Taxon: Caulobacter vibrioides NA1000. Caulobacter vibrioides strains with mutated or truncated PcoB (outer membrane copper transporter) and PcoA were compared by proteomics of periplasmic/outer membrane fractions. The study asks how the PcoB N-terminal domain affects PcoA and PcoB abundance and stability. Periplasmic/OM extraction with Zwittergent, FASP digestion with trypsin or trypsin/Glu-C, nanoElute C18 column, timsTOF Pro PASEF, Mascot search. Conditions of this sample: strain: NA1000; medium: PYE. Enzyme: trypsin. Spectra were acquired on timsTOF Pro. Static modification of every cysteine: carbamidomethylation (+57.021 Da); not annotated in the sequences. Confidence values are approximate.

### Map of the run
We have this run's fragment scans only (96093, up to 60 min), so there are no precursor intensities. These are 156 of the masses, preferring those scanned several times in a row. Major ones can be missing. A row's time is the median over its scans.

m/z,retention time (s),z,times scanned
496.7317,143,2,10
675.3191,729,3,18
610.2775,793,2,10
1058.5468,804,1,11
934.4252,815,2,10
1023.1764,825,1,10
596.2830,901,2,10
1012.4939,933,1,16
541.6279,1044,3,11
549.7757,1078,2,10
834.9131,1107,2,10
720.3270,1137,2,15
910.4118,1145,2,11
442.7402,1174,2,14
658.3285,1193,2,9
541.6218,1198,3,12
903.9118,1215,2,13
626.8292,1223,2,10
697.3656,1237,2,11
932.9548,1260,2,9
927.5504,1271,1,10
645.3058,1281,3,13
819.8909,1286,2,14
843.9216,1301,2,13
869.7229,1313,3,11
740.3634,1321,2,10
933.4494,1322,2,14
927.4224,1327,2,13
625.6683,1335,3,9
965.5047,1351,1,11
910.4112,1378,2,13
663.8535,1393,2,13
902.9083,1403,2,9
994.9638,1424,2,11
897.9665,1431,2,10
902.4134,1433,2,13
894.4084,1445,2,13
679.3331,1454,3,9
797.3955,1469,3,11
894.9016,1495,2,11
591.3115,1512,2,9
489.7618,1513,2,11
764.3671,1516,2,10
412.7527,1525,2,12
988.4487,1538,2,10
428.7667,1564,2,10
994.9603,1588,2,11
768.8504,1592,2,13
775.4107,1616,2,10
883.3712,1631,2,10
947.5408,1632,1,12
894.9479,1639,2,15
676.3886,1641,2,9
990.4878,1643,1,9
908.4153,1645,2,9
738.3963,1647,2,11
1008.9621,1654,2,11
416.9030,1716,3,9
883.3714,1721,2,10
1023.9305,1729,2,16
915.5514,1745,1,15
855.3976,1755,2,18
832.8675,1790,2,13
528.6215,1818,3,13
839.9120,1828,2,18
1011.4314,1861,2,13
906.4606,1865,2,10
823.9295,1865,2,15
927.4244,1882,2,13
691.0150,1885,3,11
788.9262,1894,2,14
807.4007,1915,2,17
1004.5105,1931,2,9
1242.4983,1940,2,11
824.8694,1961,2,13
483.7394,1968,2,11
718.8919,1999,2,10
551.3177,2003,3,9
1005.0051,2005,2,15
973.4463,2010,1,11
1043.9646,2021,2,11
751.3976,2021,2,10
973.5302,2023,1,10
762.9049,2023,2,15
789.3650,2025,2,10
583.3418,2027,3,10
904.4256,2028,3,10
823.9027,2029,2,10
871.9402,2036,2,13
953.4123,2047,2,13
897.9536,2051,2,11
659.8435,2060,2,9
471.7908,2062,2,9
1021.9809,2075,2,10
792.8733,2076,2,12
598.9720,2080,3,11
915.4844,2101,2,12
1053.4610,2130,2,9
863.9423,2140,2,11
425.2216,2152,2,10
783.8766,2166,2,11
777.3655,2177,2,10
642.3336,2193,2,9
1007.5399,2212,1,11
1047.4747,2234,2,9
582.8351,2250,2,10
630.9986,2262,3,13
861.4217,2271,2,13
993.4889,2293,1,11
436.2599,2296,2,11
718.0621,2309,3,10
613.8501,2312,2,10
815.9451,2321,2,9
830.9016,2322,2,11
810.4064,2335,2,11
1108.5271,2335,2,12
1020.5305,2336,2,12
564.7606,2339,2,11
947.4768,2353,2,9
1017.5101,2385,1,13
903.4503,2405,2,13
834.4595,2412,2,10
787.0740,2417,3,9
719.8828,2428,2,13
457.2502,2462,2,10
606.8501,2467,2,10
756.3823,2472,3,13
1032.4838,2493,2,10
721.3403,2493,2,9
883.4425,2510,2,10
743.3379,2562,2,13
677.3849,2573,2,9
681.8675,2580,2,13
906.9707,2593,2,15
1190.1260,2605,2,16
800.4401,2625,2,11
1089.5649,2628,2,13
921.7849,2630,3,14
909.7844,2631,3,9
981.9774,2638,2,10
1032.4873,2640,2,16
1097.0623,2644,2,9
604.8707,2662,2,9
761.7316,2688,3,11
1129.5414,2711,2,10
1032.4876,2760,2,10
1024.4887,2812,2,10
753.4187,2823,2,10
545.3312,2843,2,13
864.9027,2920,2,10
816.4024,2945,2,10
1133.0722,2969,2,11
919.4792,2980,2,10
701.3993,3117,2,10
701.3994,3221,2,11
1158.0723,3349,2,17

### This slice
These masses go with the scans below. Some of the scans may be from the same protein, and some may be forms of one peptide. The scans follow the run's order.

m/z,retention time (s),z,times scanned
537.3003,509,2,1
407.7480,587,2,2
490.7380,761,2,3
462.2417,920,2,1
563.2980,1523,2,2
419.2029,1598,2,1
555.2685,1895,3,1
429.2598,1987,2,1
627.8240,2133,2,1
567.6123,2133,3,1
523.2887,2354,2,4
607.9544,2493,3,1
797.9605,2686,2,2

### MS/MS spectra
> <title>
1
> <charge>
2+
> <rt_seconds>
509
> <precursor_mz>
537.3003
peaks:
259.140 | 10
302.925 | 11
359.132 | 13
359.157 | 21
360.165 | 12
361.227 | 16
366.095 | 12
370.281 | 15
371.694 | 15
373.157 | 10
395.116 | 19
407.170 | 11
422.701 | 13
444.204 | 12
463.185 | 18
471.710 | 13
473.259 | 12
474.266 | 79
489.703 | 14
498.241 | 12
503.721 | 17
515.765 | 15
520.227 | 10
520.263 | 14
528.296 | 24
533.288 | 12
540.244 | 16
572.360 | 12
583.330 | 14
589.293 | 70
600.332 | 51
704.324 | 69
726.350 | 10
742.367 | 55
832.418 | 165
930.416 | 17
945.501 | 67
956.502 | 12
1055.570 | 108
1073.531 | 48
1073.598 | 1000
Peptide: KLKDDPTTR (0.99)
Protein: Response regulator PleD (pleD, B8GZM2)
Ions assigned: y(2)-NH3 259.140, internal-KDD 359.157, b(3) 370.281, y(8)^2 473.259, y(4) 474.266, prec-H2O^2 528.296, y(5) 589.293, b(5) 600.332, y(6) 704.324, y(7) 832.418, y(8) 945.501, prec 1073.598

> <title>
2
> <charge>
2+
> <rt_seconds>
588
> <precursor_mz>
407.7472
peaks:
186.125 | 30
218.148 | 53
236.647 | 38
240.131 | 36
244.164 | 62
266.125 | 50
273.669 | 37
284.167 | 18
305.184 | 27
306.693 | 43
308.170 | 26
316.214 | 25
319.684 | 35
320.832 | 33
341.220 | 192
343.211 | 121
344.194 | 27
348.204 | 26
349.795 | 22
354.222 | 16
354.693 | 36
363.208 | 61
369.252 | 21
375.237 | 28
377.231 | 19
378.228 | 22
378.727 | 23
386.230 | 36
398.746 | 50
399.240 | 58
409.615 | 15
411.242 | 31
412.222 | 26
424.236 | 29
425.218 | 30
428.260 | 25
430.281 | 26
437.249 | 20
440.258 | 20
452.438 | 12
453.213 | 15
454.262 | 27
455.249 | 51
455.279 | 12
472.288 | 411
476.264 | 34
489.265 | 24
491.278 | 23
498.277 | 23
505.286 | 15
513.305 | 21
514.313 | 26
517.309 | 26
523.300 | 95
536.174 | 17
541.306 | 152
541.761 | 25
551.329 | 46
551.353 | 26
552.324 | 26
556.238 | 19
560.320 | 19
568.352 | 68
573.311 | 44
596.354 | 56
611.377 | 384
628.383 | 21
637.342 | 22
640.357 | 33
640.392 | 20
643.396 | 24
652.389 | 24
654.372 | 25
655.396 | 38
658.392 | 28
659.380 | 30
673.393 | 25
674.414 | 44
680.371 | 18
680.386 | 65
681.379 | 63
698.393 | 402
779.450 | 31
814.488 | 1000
Peptide: VSRPTVR (0.35)
Protein: GntR-family transcriptional regulator (CCNA_01037, A0A0H3C702), if the peptide is right
Ions assigned: y(4)^2 236.647, b(3) 343.211, y(3) 375.237, prec-H2O^2 398.746, prec-NH3^2 399.240, b(4) 440.258, y(4) 472.288, b(5)-H2O 523.300, b(5) 541.306, y(5) 628.383, y(6)-NH3 698.393, prec 814.488

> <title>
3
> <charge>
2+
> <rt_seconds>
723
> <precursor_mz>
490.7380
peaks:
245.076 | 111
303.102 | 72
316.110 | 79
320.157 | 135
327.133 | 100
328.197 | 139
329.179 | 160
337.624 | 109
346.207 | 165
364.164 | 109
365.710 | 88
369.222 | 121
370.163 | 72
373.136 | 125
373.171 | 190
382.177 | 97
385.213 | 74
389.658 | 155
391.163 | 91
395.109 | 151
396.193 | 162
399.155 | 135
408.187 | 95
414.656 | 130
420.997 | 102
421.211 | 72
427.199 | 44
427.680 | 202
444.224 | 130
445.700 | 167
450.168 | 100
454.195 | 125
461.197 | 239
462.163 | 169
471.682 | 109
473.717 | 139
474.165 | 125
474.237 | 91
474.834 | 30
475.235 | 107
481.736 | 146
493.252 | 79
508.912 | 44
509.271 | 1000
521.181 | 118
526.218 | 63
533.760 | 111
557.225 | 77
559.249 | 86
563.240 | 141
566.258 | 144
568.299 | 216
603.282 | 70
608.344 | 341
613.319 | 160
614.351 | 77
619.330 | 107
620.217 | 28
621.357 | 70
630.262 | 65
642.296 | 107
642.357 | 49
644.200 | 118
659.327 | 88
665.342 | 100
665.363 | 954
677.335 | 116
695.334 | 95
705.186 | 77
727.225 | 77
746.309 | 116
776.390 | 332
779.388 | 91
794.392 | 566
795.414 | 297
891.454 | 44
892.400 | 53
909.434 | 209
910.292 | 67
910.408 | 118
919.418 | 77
Peptide: ADEGVYQAK (0.99)
Protein: Response regulator PleD (pleD, B8GZM2)
Ions assigned: b(3) 316.110, y(3)-H2O 328.197, y(3)-NH3 329.179, y(3) 346.207, b(4) 373.136, b(5)-H2O 454.195, prec-H2O^2 481.736, y(4) 509.271, y(5) 608.344, y(6) 665.363, b(7)-NH3 746.309, y(7)-H2O 776.390, y(7) 794.392, y(8)-NH3 892.400, y(8) 909.434

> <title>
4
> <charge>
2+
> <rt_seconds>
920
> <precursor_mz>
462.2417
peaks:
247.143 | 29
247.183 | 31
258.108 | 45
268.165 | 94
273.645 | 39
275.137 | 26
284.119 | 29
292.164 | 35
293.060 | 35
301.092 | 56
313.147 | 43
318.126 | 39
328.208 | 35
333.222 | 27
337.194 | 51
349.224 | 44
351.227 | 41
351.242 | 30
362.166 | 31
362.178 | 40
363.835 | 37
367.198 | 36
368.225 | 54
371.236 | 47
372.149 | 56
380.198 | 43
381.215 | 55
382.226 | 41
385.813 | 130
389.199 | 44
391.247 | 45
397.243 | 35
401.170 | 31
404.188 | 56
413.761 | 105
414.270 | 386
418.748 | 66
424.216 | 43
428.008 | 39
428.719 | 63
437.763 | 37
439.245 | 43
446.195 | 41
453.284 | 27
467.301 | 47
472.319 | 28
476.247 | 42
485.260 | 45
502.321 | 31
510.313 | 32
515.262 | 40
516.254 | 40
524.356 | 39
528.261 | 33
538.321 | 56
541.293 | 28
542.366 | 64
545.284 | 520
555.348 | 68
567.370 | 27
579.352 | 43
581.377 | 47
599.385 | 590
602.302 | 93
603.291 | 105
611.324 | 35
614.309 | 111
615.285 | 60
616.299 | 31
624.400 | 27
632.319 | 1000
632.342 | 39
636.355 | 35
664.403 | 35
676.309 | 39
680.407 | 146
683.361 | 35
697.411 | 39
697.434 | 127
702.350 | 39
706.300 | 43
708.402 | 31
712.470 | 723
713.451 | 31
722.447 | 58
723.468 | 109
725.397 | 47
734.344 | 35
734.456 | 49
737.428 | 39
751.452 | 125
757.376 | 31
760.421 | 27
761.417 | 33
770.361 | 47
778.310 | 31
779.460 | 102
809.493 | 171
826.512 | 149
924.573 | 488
Peptide: YKSPLCR (0.95)
Protein: GntR-family transcriptional regulator (CCNA_01037, A0A0H3C702)
Ions assigned: b(2)-NH3 275.137, b(2) 292.164, y(2)-NH3 318.126, b(3)-NH3 362.166, b(4) 476.247, y(4)-NH3 528.261, y(4) 545.284, y(5)-H2O 614.309, y(5)-NH3 615.285, y(5) 632.319, y(6) 760.421

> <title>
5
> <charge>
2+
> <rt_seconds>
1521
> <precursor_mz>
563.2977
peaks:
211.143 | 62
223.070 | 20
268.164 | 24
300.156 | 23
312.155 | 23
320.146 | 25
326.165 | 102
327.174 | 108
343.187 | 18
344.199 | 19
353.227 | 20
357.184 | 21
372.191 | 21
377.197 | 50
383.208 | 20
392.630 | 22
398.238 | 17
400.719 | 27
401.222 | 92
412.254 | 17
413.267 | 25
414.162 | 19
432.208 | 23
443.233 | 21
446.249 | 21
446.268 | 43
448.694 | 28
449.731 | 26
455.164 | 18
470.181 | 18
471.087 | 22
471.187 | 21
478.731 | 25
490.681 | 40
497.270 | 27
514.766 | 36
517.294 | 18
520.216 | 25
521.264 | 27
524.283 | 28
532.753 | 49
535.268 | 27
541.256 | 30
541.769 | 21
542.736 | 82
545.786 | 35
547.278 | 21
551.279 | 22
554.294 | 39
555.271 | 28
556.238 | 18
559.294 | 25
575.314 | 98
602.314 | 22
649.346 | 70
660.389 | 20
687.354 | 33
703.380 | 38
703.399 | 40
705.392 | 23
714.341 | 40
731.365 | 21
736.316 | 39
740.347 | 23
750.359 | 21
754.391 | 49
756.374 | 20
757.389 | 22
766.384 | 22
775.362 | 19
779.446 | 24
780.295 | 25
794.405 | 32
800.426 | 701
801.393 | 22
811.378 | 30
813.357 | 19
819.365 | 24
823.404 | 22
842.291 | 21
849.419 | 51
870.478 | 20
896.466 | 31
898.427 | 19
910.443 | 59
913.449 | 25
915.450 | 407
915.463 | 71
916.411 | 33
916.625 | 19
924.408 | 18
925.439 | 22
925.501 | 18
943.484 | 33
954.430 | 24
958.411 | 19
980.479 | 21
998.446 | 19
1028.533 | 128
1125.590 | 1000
Peptide: PIDPQELSAR (0.99)
Protein: Response regulator PleD (pleD, B8GZM2)
Ions assigned: b(2) 211.143, b(3) 326.165, y(6)-H2O^2 343.187, y(7)^2 400.719, y(4) 446.268, y(9)^2 514.766, b(5) 551.279, prec-H2O^2 554.294, internal-PQELS 555.271, y(5) 575.314, y(6) 703.380, y(7) 800.426, y(8)-NH3 898.427, y(8) 915.450, y(9) 1028.533, prec 1125.590

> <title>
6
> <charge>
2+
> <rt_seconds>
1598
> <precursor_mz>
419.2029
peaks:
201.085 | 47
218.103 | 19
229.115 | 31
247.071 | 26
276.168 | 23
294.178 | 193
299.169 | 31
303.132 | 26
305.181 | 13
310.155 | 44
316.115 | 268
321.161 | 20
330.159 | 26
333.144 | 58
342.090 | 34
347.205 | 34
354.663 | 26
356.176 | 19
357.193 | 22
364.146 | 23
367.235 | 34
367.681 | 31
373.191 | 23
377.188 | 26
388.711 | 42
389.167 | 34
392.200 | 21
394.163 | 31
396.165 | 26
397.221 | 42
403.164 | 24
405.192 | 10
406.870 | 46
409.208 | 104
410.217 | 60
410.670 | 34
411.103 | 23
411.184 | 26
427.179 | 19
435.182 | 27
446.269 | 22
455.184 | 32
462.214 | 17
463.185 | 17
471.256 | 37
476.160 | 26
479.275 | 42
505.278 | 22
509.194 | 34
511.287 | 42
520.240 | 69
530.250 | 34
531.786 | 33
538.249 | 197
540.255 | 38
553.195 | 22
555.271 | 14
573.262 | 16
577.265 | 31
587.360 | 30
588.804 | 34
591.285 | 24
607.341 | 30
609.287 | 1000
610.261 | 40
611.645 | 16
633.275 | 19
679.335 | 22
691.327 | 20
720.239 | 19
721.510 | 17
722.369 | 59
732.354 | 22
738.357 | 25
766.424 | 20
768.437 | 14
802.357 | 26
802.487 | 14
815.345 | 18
Peptide: DLAEDFK (0.99)
Protein: GntR-family transcriptional regulator (CCNA_01037, A0A0H3C702)
Ions assigned: internal-AE 201.085, b(2) 229.115, y(2)-H2O 276.168, y(2) 294.178, internal-AED 316.115, y(3) 409.208, b(4)-H2O 411.184, y(4)-H2O 520.240, y(4) 538.249, y(5) 609.287, y(6) 722.369

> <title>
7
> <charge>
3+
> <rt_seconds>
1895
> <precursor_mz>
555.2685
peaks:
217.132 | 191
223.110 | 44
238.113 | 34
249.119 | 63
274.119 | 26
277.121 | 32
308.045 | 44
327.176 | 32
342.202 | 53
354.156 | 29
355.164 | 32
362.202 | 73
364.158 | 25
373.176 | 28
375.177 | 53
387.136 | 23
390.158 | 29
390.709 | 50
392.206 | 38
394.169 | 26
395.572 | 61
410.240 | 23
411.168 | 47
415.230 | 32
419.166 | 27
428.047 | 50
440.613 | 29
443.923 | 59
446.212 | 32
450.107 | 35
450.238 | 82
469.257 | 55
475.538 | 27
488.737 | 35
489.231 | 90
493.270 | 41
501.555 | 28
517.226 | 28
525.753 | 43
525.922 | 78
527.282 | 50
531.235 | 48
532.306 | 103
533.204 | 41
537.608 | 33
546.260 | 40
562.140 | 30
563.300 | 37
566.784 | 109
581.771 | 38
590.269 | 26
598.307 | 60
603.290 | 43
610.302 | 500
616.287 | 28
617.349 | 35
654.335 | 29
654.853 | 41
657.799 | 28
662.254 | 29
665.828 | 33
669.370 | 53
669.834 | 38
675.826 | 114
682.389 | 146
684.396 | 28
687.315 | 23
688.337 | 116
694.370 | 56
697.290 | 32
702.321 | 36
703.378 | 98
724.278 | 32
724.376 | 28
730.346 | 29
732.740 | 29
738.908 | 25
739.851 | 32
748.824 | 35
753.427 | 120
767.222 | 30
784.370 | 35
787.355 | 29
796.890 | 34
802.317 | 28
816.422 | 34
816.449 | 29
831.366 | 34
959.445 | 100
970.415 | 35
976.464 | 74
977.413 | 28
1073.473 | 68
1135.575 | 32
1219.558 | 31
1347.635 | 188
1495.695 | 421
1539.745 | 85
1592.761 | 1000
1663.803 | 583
Peptide: APFESGVCFHVATNK (0.99)
Protein: Lipoprotein (CCNA_01534, A0A0H3C865)
Ions assigned: y(3) 362.202, internal-ESGV 373.176, y(4)-H2O 415.230, y(8)^2 488.737, y(5) 532.306, y(10)^2 566.784, y(11)^2 610.302, b(11)^2 616.287, y(6) 669.370, b(7) 688.337, b(13)^2 702.321, y(13)-NH3^2 739.851, y(14)^2 796.890, y(7) 816.449, y(8)-NH3 959.445, y(8) 976.464, b(9)-H2O 977.413, y(13) 1495.695, y(14) 1592.761, prec 1663.803

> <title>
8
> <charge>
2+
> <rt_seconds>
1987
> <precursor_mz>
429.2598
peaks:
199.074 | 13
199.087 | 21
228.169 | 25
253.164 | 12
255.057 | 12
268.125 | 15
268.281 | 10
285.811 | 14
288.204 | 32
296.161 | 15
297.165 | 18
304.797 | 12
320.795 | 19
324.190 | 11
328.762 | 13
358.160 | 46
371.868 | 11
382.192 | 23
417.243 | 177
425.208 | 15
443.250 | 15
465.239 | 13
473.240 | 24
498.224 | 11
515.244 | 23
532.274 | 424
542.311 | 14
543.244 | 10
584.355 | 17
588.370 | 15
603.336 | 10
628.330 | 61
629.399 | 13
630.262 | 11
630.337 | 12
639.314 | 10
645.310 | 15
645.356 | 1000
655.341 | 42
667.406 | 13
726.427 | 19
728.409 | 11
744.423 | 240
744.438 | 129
Peptide: LVIDELR (0.99)
Protein: Response regulator PleD (pleD, B8GZM2)
Ions assigned: y(2) 288.204, internal-IDE 358.160, y(3) 417.243, y(4)-NH3 515.244, y(4) 532.274, y(5)-NH3 628.330, y(5) 645.356, y(6)-H2O 726.427, y(6) 744.423

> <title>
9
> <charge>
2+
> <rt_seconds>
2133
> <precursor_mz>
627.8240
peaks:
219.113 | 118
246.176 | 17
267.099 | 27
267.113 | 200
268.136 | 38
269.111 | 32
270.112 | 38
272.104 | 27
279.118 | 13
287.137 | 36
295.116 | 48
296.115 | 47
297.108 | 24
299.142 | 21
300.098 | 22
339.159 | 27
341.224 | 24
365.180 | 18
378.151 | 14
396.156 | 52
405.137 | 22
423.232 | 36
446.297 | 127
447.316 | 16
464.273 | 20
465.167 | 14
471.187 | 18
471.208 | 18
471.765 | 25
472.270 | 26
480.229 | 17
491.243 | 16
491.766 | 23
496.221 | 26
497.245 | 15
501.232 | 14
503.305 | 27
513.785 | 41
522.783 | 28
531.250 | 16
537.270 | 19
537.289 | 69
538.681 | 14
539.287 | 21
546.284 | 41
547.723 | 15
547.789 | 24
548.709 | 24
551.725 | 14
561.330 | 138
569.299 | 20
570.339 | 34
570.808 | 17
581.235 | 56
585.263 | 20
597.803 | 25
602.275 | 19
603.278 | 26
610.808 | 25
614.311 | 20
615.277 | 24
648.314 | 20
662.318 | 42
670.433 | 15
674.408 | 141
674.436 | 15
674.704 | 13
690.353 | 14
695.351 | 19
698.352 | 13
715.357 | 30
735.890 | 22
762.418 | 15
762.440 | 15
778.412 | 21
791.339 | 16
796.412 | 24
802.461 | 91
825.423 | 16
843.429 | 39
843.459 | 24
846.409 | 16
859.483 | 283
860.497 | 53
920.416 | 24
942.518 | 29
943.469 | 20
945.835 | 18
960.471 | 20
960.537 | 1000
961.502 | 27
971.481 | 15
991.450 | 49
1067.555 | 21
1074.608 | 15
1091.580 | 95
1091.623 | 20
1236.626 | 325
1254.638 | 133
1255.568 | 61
Peptide: YMTGQLDSLVK (0.99)
Protein: Response regulator PleD (pleD, B8GZM2)
Ions assigned: a(2) 267.113, internal-TGQ 287.137, b(2) 295.116, b(3)-H2O 378.151, b(3) 396.156, y(4) 446.297, y(9)-H2O^2 471.765, y(9)-H2O^2 iso1 472.270, y(10)-H2O^2 537.289, y(10)^2 546.284, y(5) 561.330, b(5) 581.235, y(6) 674.408, b(7)-H2O 791.339, y(7) 802.461, y(8) 859.483, y(9)-H2O 942.518, y(9) 960.537, b(9)-H2O 991.450, y(10) 1091.580, prec 1254.638

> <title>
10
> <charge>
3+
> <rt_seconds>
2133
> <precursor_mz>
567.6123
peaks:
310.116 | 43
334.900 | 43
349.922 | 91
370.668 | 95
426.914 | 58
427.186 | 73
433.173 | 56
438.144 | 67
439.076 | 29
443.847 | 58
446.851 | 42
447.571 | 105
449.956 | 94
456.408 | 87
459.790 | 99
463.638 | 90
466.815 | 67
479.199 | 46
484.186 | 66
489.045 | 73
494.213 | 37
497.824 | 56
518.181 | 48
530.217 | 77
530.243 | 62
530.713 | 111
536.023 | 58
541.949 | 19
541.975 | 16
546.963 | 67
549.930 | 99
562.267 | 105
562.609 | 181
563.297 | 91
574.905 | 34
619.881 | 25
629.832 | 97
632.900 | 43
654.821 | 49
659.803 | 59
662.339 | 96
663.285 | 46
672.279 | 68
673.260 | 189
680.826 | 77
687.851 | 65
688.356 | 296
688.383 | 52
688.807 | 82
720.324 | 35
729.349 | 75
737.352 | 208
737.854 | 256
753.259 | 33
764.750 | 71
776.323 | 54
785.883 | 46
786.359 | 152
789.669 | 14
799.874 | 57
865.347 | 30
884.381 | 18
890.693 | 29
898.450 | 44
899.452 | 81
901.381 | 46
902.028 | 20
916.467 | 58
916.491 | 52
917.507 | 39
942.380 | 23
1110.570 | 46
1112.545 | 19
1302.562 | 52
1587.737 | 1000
Peptide: INDTFGHDIGDEVLR (0.40)
Protein: Response regulator PleD (pleD, B8GZM2), if the peptide is right
Ions assigned: internal-GHD 310.116, b(4)-NH3 427.186, y(6) 688.356, y(13)^2 737.352, y(13)^2 iso1 737.854, y(8)-H2O 898.450, y(8)-NH3 899.452, y(8) 916.467, y(10) 1110.570, y(14) 1587.737

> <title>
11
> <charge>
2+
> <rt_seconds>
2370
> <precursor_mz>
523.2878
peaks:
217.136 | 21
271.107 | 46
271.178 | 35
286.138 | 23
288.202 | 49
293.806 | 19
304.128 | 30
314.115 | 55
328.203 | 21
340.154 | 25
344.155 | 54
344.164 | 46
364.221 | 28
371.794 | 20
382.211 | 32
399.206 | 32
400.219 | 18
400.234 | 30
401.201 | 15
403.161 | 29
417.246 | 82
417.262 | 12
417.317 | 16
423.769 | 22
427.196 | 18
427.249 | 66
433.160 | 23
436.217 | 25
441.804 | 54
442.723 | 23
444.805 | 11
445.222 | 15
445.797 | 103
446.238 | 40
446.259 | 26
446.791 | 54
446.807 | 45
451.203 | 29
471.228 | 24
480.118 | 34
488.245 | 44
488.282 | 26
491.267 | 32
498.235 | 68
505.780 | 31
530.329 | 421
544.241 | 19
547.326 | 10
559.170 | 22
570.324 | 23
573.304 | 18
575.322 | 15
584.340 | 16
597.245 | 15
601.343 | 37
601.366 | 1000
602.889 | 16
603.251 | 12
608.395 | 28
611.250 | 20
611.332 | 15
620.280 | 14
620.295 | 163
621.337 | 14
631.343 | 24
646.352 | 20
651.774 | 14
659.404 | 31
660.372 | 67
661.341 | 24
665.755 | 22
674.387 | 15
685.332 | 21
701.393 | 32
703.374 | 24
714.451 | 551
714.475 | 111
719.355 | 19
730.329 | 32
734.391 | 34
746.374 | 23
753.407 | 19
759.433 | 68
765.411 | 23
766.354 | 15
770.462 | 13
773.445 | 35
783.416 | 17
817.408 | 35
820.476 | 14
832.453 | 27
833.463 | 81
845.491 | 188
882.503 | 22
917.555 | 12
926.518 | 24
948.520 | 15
Peptide: EAMIALEIR (0.99)
Protein: GntR-family transcriptional regulator (CCNA_01037, A0A0H3C702)
Ions assigned: y(2)-NH3 271.178, y(2) 288.202, b(3)-H2O 314.115, y(3)-NH3 400.219, y(3) 417.246, b(5)-H2O 498.235, y(4) 530.329, y(5)-NH3 584.340, y(5) 601.366, y(6) 714.451, y(7) 845.491

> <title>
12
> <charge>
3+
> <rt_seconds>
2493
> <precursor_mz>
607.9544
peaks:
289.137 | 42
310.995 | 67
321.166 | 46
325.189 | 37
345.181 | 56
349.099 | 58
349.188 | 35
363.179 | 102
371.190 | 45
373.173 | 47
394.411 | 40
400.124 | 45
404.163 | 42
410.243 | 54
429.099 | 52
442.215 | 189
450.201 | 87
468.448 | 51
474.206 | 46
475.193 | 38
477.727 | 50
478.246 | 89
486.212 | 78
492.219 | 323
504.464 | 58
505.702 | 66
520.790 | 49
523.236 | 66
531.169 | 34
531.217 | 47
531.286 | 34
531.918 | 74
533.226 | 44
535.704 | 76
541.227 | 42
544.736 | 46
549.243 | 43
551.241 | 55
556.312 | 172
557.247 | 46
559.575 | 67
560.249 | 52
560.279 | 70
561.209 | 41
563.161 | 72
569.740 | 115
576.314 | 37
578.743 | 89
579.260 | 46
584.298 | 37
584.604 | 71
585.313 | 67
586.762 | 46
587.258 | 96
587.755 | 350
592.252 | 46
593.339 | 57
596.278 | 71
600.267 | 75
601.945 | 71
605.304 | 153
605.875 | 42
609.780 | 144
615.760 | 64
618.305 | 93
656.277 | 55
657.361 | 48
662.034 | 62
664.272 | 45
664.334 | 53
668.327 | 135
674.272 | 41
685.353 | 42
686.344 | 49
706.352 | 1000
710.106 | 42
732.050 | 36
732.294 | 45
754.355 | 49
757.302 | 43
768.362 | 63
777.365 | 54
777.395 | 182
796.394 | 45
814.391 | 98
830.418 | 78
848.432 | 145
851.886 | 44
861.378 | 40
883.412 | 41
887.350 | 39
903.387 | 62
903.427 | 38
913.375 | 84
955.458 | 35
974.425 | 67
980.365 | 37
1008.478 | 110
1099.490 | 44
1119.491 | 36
Peptide: NVTQLEECAATLEGMR (0.99)
Protein: Lipoprotein (CCNA_01534, A0A0H3C865)
Ions assigned: y(2)-NH3 289.137, y(3) 363.179, internal-QLE 371.190, internal-CAAT 404.163, y(4)-H2O 474.206, y(4)-NH3 475.193, y(4) 492.219, b(5) 556.312, y(10)-H2O^2 560.249, prec-H2O^3 601.945, y(5) 605.304, a(6) 657.361, b(6)-NH3 668.327, b(6) 685.353, y(6) 706.352, y(13)^2 754.355, y(7) 777.395, b(7)-H2O 796.394, b(7) 814.391, y(8)-H2O 830.418, y(8) 848.432, b(8) 974.425, y(9) 1008.478, b(10)-NH3 1099.490, y(10)-H2O 1119.491

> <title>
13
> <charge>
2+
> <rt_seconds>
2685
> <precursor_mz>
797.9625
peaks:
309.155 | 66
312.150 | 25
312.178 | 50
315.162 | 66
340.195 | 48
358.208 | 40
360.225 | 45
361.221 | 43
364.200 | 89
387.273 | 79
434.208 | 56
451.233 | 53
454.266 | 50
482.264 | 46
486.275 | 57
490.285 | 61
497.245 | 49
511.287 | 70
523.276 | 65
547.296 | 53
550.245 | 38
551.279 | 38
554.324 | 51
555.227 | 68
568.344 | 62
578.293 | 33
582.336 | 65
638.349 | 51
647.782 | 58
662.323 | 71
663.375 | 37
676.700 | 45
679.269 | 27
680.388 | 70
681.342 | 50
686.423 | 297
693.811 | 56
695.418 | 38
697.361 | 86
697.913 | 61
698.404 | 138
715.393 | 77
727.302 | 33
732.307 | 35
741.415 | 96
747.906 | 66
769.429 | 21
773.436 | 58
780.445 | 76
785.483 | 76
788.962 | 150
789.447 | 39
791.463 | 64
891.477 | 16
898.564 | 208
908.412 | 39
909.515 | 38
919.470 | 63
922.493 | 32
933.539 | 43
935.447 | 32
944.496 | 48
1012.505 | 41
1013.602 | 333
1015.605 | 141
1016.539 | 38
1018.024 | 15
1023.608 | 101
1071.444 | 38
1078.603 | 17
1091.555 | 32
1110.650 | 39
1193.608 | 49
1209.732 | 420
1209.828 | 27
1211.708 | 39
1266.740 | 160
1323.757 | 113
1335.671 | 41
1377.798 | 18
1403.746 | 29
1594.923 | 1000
Peptide: ISAGGPVDLVIVNAAAK (0.99)
Protein: Response regulator PleD (pleD, B8GZM2)
Ions assigned: y(4) 360.225, b(7) 582.336, y(7) 686.423, b(8) 697.361, y(15)^2 697.913, y(16)^2 741.415, y(8) 785.483, prec-H2O^2 788.962, prec-NH3^2 789.447, b(10)-H2O 891.477, y(9) 898.564, b(10) 909.515, y(10) 1013.602, y(12) 1209.732, y(13) 1266.740, y(14) 1323.757, b(15) 1377.798, prec 1594.923

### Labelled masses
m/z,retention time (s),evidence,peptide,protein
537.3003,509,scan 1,KLKDDPTTR,pleD
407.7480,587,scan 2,VSRPTVR (only a guess),"GntR-family transcriptional regulator (A0A0H3C702), if the peptide is right"
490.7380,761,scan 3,ADEGVYQAK,pleD
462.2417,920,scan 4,YKSPLCR,GntR-family transcriptional regulator (A0A0H3C702)
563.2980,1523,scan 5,PIDPQELSAR,pleD
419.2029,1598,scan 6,DLAEDFK,GntR-family transcriptional regulator (A0A0H3C702)
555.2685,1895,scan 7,APFESGVCFHVATNK,Lipoprotein (A0A0H3C865)
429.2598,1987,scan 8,LVIDELR,pleD
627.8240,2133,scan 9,YMTGQLDSLVK,pleD
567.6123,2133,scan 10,INDTFGHDIGDEVLR (only a guess),"pleD, if the peptide is right"
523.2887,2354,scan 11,EAMIALEIR,GntR-family transcriptional regulator (A0A0H3C702)
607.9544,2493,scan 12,NVTQLEECAATLEGMR,Lipoprotein (A0A0H3C865)
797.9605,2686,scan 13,ISAGGPVDLVIVNAAAK,pleD

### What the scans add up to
- Scans 1, 3, 5, 8, 9 and 13: 6 peptides of Response regulator PleD (pleD, B8GZM2). These scans cover residues 67-75, 124-130, 190-206, 255-264, 302-312 and 434-442 of its 454 residues. Scan 10 may belong here too.
- Scans 4, 6 and 11: 3 peptides of GntR-family transcriptional regulator (CCNA_01037, A0A0H3C702). These scans cover residues 39-45, 53-61 and 170-176 of its 253 residues. Scan 2 may belong here too.
- Scans 7 and 12: 2 peptides of Lipoprotein (CCNA_01534, A0A0H3C865). These scans cover residues 27-41 and 53-68 of its 132 residues.